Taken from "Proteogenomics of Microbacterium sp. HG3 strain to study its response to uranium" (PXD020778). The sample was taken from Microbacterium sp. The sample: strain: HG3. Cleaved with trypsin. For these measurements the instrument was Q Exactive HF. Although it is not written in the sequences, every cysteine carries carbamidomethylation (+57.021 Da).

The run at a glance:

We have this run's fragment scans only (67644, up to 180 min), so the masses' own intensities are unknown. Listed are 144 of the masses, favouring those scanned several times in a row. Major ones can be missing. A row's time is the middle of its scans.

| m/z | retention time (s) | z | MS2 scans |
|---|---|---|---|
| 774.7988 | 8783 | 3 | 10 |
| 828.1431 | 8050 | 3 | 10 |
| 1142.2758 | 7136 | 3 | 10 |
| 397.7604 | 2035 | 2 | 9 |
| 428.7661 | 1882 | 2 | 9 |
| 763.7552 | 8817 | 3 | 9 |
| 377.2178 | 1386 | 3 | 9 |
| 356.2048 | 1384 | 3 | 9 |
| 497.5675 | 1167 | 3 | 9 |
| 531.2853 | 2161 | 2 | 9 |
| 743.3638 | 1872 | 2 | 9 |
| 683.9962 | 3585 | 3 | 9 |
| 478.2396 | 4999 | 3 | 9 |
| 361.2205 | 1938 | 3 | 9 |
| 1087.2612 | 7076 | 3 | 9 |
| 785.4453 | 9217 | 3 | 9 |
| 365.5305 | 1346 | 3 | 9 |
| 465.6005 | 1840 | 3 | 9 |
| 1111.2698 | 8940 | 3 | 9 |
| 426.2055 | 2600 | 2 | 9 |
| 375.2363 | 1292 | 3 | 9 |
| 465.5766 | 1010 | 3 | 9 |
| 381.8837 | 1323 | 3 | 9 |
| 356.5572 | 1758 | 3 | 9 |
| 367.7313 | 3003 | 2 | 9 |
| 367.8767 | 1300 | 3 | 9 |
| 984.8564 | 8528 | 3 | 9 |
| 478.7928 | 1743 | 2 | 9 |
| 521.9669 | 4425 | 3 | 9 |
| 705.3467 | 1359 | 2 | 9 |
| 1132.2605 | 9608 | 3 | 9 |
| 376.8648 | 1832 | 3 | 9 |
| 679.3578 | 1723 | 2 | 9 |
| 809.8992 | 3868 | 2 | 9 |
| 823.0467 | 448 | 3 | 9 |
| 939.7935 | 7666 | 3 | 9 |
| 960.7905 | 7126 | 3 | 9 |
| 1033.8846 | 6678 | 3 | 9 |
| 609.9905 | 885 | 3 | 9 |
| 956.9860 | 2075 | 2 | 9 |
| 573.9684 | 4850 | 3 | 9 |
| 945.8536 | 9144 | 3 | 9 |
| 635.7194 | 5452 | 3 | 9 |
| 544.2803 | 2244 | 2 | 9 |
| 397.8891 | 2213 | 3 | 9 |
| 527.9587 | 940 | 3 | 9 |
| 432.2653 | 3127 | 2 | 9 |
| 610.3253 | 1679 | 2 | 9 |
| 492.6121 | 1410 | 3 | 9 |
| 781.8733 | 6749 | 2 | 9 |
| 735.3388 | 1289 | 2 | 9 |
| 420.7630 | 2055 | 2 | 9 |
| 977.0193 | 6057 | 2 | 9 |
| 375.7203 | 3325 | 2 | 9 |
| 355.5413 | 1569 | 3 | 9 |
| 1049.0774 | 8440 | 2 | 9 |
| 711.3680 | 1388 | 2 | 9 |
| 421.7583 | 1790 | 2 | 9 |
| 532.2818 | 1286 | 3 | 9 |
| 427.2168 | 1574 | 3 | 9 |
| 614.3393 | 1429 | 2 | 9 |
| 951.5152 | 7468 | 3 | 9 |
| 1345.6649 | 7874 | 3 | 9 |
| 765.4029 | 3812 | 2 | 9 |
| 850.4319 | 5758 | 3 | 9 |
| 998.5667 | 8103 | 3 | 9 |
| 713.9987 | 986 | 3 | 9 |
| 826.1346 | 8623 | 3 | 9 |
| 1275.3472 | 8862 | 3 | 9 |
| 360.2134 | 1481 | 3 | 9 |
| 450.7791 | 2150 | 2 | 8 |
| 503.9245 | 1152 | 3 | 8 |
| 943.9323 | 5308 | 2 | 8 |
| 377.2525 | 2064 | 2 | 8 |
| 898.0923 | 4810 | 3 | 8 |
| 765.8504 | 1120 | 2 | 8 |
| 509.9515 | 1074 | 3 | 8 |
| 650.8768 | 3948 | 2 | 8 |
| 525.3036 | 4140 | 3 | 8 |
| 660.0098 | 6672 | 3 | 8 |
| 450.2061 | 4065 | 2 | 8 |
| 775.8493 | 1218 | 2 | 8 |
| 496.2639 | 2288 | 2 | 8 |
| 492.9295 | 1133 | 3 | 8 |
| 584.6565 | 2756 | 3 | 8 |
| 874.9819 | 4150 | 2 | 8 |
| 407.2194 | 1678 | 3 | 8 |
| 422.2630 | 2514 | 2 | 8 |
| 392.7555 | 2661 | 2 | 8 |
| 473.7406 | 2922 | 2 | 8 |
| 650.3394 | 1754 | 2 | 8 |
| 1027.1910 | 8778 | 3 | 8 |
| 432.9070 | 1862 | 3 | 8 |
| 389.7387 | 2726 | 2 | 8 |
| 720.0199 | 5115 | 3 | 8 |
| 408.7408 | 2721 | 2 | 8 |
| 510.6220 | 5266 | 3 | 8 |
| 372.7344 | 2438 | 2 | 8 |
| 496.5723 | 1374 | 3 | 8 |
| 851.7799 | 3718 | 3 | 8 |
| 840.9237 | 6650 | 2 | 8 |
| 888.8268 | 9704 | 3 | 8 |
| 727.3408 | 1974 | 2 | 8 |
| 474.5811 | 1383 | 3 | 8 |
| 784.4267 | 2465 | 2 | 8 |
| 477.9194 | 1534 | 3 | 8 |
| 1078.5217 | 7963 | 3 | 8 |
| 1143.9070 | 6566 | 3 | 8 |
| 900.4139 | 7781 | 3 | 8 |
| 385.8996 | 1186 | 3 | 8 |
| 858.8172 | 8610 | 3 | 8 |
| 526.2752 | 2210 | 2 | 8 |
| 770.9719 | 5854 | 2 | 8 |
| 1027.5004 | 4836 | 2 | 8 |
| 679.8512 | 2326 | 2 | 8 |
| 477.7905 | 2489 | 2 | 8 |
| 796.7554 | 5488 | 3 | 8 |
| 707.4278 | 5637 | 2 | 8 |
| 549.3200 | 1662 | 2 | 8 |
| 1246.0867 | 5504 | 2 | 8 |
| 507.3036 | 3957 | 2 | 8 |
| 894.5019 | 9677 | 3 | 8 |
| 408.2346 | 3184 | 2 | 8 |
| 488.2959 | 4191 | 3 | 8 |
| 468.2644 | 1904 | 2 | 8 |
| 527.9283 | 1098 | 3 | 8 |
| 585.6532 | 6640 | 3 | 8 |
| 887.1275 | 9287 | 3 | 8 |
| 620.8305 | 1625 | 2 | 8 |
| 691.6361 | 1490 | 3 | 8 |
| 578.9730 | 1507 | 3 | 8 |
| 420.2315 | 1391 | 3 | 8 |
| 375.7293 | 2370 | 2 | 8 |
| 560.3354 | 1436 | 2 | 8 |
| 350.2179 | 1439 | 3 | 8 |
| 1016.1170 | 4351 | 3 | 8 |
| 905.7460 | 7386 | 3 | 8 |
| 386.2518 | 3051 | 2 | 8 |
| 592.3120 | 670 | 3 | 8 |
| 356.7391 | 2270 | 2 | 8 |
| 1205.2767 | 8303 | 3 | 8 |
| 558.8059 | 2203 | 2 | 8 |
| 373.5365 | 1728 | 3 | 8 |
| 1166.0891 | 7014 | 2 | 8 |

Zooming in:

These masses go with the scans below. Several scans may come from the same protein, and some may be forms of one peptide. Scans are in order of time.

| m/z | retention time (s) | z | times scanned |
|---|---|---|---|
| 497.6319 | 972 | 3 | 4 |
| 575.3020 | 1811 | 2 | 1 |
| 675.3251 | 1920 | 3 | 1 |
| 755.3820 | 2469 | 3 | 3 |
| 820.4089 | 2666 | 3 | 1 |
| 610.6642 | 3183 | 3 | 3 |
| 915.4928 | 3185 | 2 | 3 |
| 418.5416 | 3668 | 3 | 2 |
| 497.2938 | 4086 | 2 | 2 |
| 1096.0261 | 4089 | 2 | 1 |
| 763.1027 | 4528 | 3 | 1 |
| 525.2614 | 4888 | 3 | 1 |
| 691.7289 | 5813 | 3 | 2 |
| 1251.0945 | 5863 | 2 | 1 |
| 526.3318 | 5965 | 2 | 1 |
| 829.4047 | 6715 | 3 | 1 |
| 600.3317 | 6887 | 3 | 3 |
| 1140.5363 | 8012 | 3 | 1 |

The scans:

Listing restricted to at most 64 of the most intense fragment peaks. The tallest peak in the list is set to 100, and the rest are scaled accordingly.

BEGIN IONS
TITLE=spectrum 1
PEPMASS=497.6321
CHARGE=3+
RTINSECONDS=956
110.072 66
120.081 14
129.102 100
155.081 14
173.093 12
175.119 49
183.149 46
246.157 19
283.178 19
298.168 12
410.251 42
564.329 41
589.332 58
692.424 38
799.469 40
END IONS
Labelled peaks:
| m/z | ion |
|---|---|
| 175.119 | y1 +R |
| 246.157 | y2 +A |
| 589.332 | y5 +TIE |
| 799.469 | y7 +PL |
| 410.251 | b4 |
| 564.329 | b6 +PG |
| 692.424 | b7 +K |
| 155.081 | PG internal |
| 283.178 | PGK internal |
Candidate peptides:
  RPGVPGKPLTIEAR, 0.90
Protein: Family 20 glycosylhydrolase (NMQ05_05575, A0ACD4B9G7, Microbacterium maritypicum)

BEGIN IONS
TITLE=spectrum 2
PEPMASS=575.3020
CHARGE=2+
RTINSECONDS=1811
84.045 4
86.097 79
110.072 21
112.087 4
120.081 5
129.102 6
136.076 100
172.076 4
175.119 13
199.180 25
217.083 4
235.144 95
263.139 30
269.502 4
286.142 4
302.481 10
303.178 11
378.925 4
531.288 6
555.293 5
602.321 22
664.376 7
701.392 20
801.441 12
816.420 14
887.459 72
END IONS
Labelled peaks:
| m/z | ion |
|---|---|
| 175.119 | y1 +R |
| 303.178 | y3 +GA |
| 531.288 | y5 +VE |
| 602.321 | y6 +A |
| 701.392 | y7 +V |
| 816.420 | y8 +D |
| 887.459 | y9 +A |
| 263.139 | b2 +YV |
| 235.144 | a2 |
| 286.142 | VAD internal |
| 84.045 | immonium E-H2O |
| 112.087 | immonium R-NH3 |
| 136.076 | immonium Y |
Candidate peptides:
  YVADVAVEGAR, 0.90
Protein: Family 20 glycosylhydrolase (NMQ05_05575, A0ACD4B9G7, Microbacterium maritypicum)

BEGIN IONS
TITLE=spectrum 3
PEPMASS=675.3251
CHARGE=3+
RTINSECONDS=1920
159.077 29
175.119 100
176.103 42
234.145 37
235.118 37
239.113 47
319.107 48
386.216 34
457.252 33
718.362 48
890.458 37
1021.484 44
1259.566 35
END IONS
Labelled peaks:
| m/z | ion |
|---|---|
| 175.119 | y1 +R |
| 386.216 | y3 +PN |
| 457.252 | y4 +A |
| 718.362 | y6 +NF |
| 1021.484 | y9 +ATM |
| 159.077 | b2 +TG |
| 319.107 | b3 +C |
| 239.113 | TH internal |
Candidate peptides:
  TGCPVHLTHATMNFAPNR, 0.90
Protein: Family 20 glycosylhydrolase (NMQ05_05575, A0ACD4B9G7, Microbacterium maritypicum)

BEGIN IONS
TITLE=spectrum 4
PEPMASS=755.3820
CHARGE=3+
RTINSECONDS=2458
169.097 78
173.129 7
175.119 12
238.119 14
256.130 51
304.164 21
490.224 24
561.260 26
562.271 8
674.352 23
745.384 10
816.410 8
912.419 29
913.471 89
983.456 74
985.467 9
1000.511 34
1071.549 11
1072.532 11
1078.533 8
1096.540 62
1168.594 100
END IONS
Labelled peaks:
| m/z | ion |
|---|---|
| 175.119 | y1 +R |
| 304.164 | y2 +E |
| 490.224 | y4 +GE |
| 561.260 | y5 +A |
| 674.352 | y6 +L |
| 745.384 | y7 +A |
| 816.410 | y8 +A |
| 913.471 | y9 +P |
| 1000.511 | y10 +S |
| 1071.549 | y11 +A |
| 1168.594 | y12 +P |
| 912.419 | b11 |
| 983.456 | b12 +A |
| 1096.540 | b13 +L |
| 1078.533 | b13-H2O |
| 169.097 | PA internal |
| 238.119 | PAS-H2O internal |
| 256.130 | PAS internal |
Candidate peptides:
  AGGGVHSTSSAALPASPAALAGEER, 0.99

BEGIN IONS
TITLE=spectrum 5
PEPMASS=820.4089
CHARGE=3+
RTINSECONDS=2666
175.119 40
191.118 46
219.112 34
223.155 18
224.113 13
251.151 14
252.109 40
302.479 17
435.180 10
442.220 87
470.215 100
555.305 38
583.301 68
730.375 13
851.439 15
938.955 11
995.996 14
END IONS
Labelled peaks:
| m/z | ion |
|---|---|
| 175.119 | y1 +R |
| 938.955 | y18^2+ |
| 219.112 | b2 +AF |
| 470.215 | b4 +NH |
| 583.301 | b5 +I |
| 730.375 | b6 +F |
| 851.439 | y8-NH3 |
| 191.118 | a2 |
| 442.220 | a4 |
| 555.305 | a5 |
| 223.155 | HI-CO internal |
| 224.113 | NH-CO internal |
| 251.151 | HI internal |
| 252.109 | NH internal |
Candidate peptides:
  AFNHIFASEITSDGTPAGTPNRR, 0.45
  AFNHIYAAEITSDGTPAGTPNRR, 0.15
Different peptides fit this precursor.

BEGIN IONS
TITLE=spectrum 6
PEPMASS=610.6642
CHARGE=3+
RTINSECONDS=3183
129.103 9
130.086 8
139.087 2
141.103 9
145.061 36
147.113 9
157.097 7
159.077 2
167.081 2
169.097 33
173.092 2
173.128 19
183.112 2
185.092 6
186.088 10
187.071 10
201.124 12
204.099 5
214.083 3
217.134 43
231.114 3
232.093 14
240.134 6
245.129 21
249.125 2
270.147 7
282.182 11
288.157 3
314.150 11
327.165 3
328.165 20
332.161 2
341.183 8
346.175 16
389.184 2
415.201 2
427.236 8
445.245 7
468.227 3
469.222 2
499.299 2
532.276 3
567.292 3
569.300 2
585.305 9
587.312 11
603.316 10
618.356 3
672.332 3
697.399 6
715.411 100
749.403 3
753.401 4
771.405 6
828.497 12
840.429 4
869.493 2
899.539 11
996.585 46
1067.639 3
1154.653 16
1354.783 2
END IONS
Labelled peaks:
| m/z | ion |
|---|---|
| 147.113 | y1 +K |
| 618.356 | y5 |
| 715.411 | y6 +P |
| 828.497 | y7 +L |
| 899.539 | y8 +A |
| 996.585 | y9 +P |
| 1154.653 | y11 +SA |
| 1354.783 | y13 +TV |
| 145.061 | b2 +SG |
| 232.093 | b3 +S |
| 129.103 | y1-H2O |
| 130.086 | y1-NH3 |
| 697.399 | y6-H2O |
| 214.083 | b3-H2O |
| 204.099 | a3 |
| 141.103 | AP-CO internal |
| 157.097 | SP-CO internal |
| 159.077 | SA internal |
| 167.081 | SP-H2O internal |
| 169.097 | AP internal |
| 173.128 | TV-CO internal |
| 183.112 | TV-H2O internal |
| 185.092 | SP internal |
| 201.124 | TV internal |
| 217.134 | PF-CO internal |
| 231.114 | FT-H2O internal |
| 240.134 | APA internal |
| 245.129 | PF internal |
| 249.125 | FT internal |
| 270.147 | TVS-H2O internal |
| 282.182 | PAL internal |
| 288.157 | TVS internal |
| 314.150 | SPF-H2O internal |
| 327.165 | SAPA internal |
| 328.165 | PFT-H2O internal |
| 332.161 | SPF internal |
| 346.175 | PFT internal |
| 389.184 | GSPF internal |
| 445.245 | PFTV internal |
| 532.276 | PFTVS internal |
| 603.316 | PFTVSA internal |
Candidate peptides:
  SGSPFTVSAPALPSRVEK, 0.99

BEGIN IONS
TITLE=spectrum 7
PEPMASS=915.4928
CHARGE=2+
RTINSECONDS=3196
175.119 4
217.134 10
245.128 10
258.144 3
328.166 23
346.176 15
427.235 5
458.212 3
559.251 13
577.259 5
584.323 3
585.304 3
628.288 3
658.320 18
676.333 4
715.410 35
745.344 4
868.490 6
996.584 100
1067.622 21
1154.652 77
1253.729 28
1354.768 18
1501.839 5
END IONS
The same neutral mass as scan 6, in a different charge state and at about the same time. The peaks in common include scan 6's y6, y9, y11 and y13.
Labelled peaks:
| m/z | ion |
|---|---|
| 715.410 | y6 |
| 996.584 | y9 +PAL |
| 1067.622 | y10 +A |
| 1154.652 | y11 +S |
| 1253.729 | y12 +V |
| 1354.768 | y13 +T |
| 1501.839 | y14 +F |
| 577.259 | b6 |
| 676.333 | b7 +V |
| 258.144 | y2-H2O |
| 559.251 | b6-H2O |
| 658.320 | b7-H2O |
| 217.134 | PF-CO internal |
| 245.128 | PF internal |
| 328.166 | PFT-H2O internal |
| 346.176 | PFT internal |
Candidate peptides:
  SGSPFTVSAPALPSRVEK, 0.90

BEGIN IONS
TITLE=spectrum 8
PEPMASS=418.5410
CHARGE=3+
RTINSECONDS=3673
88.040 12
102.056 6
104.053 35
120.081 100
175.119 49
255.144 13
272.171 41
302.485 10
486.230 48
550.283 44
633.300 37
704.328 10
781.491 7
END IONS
Labelled peaks:
| m/z | ion |
|---|---|
| 175.119 | y1 +R |
| 272.171 | y2 +P |
| 550.283 | y4 +MF |
| 486.230 | b4 |
| 633.300 | b5 +F |
| 704.328 | b6 +A |
| 255.144 | y2-NH3 |
| 88.040 | a1 |
| 104.053 | immonium M |
| 120.081 | immonium F |
Candidate peptides:
  DRVDFAMFPR, 0.99
Protein: Family 20 glycosylhydrolase (NMQ05_05575, A0ACD4B9G7, Microbacterium maritypicum)

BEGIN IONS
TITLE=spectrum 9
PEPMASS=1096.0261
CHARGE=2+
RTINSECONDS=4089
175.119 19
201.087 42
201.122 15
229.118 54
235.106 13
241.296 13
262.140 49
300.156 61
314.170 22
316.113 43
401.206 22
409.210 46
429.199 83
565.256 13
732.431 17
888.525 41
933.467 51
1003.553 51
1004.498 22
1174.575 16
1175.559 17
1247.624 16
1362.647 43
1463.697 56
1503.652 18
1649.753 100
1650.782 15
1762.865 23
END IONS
Labelled peaks:
| m/z | ion |
|---|---|
| 262.140 | y2 +DK |
| 409.210 | y3 +F |
| 732.431 | y6 +PIL |
| 888.525 | y7 +R |
| 1003.553 | y8 +D |
| 1247.624 | y10 +ED |
| 1362.647 | y11 +D |
| 1463.697 | y12 +T |
| 1649.753 | y14 +GE |
| 1762.865 | y15 +L |
| 229.118 | b2 +LD |
| 300.156 | b3 +A |
| 429.199 | b4 +E |
| 201.122 | a2 |
| 201.087 | AE internal |
| 314.170 | AEL internal |
| 316.113 | DAE internal |
Candidate peptides:
  LDAELGETDEDDRPILFDK, 0.99

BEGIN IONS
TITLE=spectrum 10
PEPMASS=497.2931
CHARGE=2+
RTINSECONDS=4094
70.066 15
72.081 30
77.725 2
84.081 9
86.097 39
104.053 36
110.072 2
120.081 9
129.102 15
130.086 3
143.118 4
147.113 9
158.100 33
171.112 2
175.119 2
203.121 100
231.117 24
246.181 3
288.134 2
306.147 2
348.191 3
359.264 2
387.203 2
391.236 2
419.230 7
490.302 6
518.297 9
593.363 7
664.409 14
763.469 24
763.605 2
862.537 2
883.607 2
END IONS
Labelled peaks:
| m/z | ion |
|---|---|
| 147.113 | y1 +K |
| 246.181 | y2 +V |
| 359.264 | y3 +L |
| 593.363 | y5 +SF |
| 763.469 | y7 +VA |
| 862.537 | y8 +V |
| 231.117 | b2 +MV |
| 129.102 | y1-H2O |
| 130.086 | y1-NH3 |
| 203.121 | a2 |
| 143.118 | VA-CO internal |
| 171.112 | VA internal |
| 348.191 | SFL internal |
| 419.230 | ASFL internal |
| 72.081 | immonium V |
| 84.081 | immonium K-NH3 |
| 86.097 | immonium L/I |
| 104.053 | immonium M |
| 120.081 | immonium F |
Candidate peptides:
  MVVASFLVK, 0.99
Protein: DNA photolyase family protein (NMQ05_08610, A0ACD4BB21, Microbacterium maritypicum)

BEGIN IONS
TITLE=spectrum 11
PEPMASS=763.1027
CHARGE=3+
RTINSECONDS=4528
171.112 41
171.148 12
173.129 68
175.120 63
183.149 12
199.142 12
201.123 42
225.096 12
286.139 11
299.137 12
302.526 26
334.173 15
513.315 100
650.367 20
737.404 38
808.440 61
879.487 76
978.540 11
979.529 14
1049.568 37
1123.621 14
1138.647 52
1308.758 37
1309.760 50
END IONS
Labelled peaks:
| m/z | ion |
|---|---|
| 175.120 | y1 +R |
| 513.315 | y5 |
| 650.367 | y6 +H |
| 737.404 | y7 +S |
| 808.440 | y8 +A |
| 879.487 | y9 +A |
| 978.540 | y10 +V |
| 1049.568 | y11 +A |
| 201.123 | b2 +SL |
| 1138.647 | b10 |
| 1308.758 | b12 +VA |
| 173.129 | a2 |
| 171.112 | VA internal |
| 225.096 | SH internal |
| 286.139 | DVA internal |
| 1309.760 | b12 iso1 |
Candidate peptides:
  SLTLIREPLDVAVAASHPLAGR with an M+1 precursor, 0.90

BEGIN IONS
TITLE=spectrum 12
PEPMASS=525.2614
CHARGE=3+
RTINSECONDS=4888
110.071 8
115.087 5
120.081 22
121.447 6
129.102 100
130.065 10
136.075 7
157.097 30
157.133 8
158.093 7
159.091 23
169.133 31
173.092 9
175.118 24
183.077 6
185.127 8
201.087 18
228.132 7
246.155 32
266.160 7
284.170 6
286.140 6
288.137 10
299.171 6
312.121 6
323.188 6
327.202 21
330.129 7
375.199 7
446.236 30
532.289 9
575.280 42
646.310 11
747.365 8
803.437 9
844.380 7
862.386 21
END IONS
Labelled peaks:
| m/z | ion |
|---|---|
| 175.118 | y1 +R |
| 246.155 | y2 +A |
| 375.199 | y3 +E |
| 446.236 | y4 +A |
| 575.280 | y5 +E |
| 288.137 | y5^2+ |
| 646.310 | y6 +A |
| 747.365 | y7 +T |
| 862.386 | y8 +D |
| 157.097 | b2 +GV |
| 286.140 | b3 +E |
| 158.093 | y1-NH3 |
| 844.380 | y8-H2O |
| 129.102 | a2 |
| 157.133 | AL-CO internal |
| 173.092 | TA internal |
| 183.077 | EA-H2O internal |
| 185.127 | AL internal |
| 201.087 | EA internal |
| 312.121 | EEA-H2O internal |
| 330.129 | EEA internal |
Candidate peptides:
  GVEEALLDTAEAEAR, 0.99

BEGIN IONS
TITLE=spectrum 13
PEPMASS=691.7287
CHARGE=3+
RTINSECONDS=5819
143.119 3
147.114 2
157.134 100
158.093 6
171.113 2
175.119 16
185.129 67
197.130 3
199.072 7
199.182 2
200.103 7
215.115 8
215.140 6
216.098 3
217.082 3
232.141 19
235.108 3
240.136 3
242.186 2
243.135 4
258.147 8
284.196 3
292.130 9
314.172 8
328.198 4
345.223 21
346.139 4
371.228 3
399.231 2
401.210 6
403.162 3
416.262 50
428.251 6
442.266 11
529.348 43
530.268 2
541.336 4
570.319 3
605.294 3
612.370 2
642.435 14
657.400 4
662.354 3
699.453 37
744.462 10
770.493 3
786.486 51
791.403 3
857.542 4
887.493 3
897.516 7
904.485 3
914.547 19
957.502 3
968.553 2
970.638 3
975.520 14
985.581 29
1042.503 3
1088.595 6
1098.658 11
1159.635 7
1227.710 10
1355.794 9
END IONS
Labelled peaks:
| m/z | ion |
|---|---|
| 175.119 | y1 +R |
| 232.141 | y2 +G |
| 345.223 | y3 +I |
| 416.262 | y4 +A |
| 529.348 | y5 +L |
| 642.435 | y6 +L |
| 699.453 | y7 +G |
| 786.486 | y8 +S |
| 914.547 | y9 +Q |
| 985.581 | y10 +A |
| 1098.658 | y11 +I |
| 1227.710 | y12 +E |
| 1355.794 | y13 +K |
| 185.129 | b2 +AL |
| 314.172 | b3 +E |
| 401.210 | b4 +S |
| 605.294 | b6 +FG |
| 975.520 | b9 +IKE |
| 1088.595 | b10 +I |
| 1159.635 | b11 +A |
| 158.093 | y1-NH3 |
| 215.115 | y2-NH3 |
| 328.198 | y3-NH3 |
| 399.231 | y4-NH3 |
| 897.516 | y9-NH3 |
| 968.553 | y10-NH3 |
| 530.268 | b5-H2O |
| 957.502 | b9-H2O |
| 157.134 | a2 |
| 143.119 | GI-CO internal |
| 171.113 | GI internal |
| 199.072 | ES-H2O internal |
| 200.103 | AQ internal |
| 215.140 | LE-CO internal |
| 216.098 | QS internal |
| 217.082 | ES internal |
| 235.108 | SF internal |
| 240.136 | KE-H2O internal |
| 242.186 | IK internal |
| 243.135 | LE internal |
| 258.147 | KE internal |
| 284.196 | GLL internal |
| 292.130 | SFG internal |
| 371.228 | IKE internal |
| 428.251 | GIKE internal |
| 442.266 | KEIA internal |
Candidate peptides:
  ALESFGIKEIAQSGLLAIGR, 0.99

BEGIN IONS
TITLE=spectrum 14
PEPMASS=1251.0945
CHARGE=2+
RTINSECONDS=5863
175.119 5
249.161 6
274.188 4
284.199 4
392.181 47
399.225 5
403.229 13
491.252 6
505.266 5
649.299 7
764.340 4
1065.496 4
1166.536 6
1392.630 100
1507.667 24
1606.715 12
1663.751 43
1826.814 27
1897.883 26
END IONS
Labelled peaks:
| m/z | ion |
|---|---|
| 175.119 | y1 +R |
| 274.188 | y2 +V |
| 403.229 | y3 +E |
| 649.299 | y5 +MD |
| 1065.496 | y9 |
| 1166.536 | y10 +T |
| 1392.630 | y12 +PE |
| 1507.667 | y13 +D |
| 1606.715 | y14 +V |
| 1663.751 | y15 +G |
| 1826.814 | y16 +Y |
| 392.181 | b3 +LYD |
| 505.266 | b4 +I |
| 249.161 | a2 |
| 284.199 | IVA internal |
| 399.225 | DIVA internal |
| 491.252 | YDIV internal |
Candidate peptides:
  LYDIVAYGVDPETSTIDMDEVR, 0.99

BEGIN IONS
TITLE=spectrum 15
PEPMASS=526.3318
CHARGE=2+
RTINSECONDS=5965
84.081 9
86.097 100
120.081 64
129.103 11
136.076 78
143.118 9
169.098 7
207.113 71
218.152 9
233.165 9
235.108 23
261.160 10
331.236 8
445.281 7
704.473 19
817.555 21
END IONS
Labelled peaks:
| m/z | ion |
|---|---|
| 218.152 | y2 +AK |
| 331.236 | y3 +L |
| 704.473 | y6 +FLL |
| 817.555 | y7 +L |
| 235.108 | b2 +AY |
| 129.103 | y1-H2O |
| 207.113 | a2 |
| 233.165 | LF-CO internal |
| 261.160 | LF internal |
| 84.081 | immonium K-NH3 |
| 86.097 | immonium L/I |
| 120.081 | immonium F |
| 136.076 | immonium Y |
Candidate peptides:
  AYLFLLLAK, 0.99

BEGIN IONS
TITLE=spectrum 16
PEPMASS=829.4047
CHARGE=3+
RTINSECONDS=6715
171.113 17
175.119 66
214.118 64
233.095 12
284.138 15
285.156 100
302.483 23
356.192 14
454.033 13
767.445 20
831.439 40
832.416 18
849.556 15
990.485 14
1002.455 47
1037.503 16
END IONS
Labelled peaks:
| m/z | ion |
|---|---|
| 175.119 | y1 +R |
| 214.118 | b2 +VN |
| 285.156 | b3 +A |
| 356.192 | b4 +A |
| 171.113 | LG internal |
Candidate peptides:
  VNAAHDAAASM[+15.9949]HVDSNLGRQLHR, 0.55

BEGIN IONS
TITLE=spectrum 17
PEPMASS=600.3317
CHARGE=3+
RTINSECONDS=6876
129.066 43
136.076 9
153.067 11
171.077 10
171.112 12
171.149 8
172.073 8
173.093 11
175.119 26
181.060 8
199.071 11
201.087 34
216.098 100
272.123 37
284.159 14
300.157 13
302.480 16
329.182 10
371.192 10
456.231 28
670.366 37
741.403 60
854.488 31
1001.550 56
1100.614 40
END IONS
Labelled peaks:
| m/z | ion |
|---|---|
| 175.119 | y1 +R |
| 456.231 | y4 +GSH |
| 670.366 | y6 +TL |
| 741.403 | y7 +A |
| 854.488 | y8 +L |
| 1001.550 | y9 +F |
| 1100.614 | y10 +V |
| 216.098 | b2 +TN |
| 329.182 | b3 +L |
| 199.071 | b2-NH3 |
| 171.112 | AV internal |
| 173.093 | AT internal |
| 201.087 | AE internal |
| 272.123 | AEA internal |
| 300.157 | EAV internal |
| 371.192 | AEAV internal |
Candidate peptides:
  TNLAEAVVFLATLGSHR, 0.99

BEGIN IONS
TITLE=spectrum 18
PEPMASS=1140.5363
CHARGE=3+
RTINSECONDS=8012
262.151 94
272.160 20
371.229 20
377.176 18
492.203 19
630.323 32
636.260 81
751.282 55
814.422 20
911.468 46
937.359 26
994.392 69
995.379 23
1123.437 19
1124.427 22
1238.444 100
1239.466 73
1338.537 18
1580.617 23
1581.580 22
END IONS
Labelled peaks:
| m/z | ion |
|---|---|
| 262.151 | y2 +SR |
| 377.176 | y3 +D |
| 492.203 | y4 +D |
| 636.260 | y6 +GS |
| 751.282 | y7 +D |
| 937.359 | y8 +W |
| 994.392 | y9 +G |
| 1123.437 | y10 +E |
| 1238.444 | y11 +D |
| 1580.617 | y14 +DQV |
| 630.323 | b6 |
| 272.160 | SAI internal |
Candidate peptides:
  VMSAIQPAIAECGLVLALDQVDEGWDGSDDSR with an M+2 precursor, 0.75
  VMSAIQPAIAECGLVLALDQ[+0.9840]VDEGWDGSDDSR with an M+1 precursor, 0.10
The 1 Da shift has two readings: isotope or deamidation.

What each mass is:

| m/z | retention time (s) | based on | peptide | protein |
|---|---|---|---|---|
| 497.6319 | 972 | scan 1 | RPGVPGKPLTIEAR | Family 20 glycosylhydrolase (A0ACD4B9G7) |
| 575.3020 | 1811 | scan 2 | YVADVAVEGAR | Family 20 glycosylhydrolase (A0ACD4B9G7) |
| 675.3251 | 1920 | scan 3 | TGCPVHLTHATMNFAPNR | Family 20 glycosylhydrolase (A0ACD4B9G7) |
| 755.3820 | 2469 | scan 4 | AGGGVHSTSSAALPASPAALAGEER | - |
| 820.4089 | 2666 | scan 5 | AFNHIFASEITSDGTPAGTPNRR (only a guess) | - |
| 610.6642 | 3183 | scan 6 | SGSPFTVSAPALPSRVEK | - |
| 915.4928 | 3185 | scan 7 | SGSPFTVSAPALPSRVEK | - |
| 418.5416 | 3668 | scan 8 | DRVDFAMFPR | Family 20 glycosylhydrolase (A0ACD4B9G7) |
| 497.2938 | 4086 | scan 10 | MVVASFLVK | DNA photolyase family protein (A0ACD4BB21) |
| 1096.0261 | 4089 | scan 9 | LDAELGETDEDDRPILFDK | - |
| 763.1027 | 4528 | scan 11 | SLTLIREPLDVAVAASHPLAGR with an M+1 precursor | - |
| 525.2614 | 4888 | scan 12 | GVEEALLDTAEAEAR | - |
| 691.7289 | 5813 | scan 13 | ALESFGIKEIAQSGLLAIGR | - |
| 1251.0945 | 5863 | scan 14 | LYDIVAYGVDPETSTIDMDEVR | - |
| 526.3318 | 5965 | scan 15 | AYLFLLLAK | - |
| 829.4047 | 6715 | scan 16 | VNAAHDAAASM[+15.9949]HVDSNLGRQLHR (uncertain) | - |
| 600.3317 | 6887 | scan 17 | TNLAEAVVFLATLGSHR | - |
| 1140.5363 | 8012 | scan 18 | VMSAIQPAIAECGLVLALDQVDEGWDGSDDSR with an M+2 precursor (uncertain) | - |

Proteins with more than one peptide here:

- Scans 1, 2, 3 and 8: 4 peptides of Family 20 glycosylhydrolase (NMQ05_05575, A0ACD4B9G7, Microbacterium maritypicum). These scans cover residues 30-40, 256-273, 994-1003 and 1053-1066 of its 1090 residues.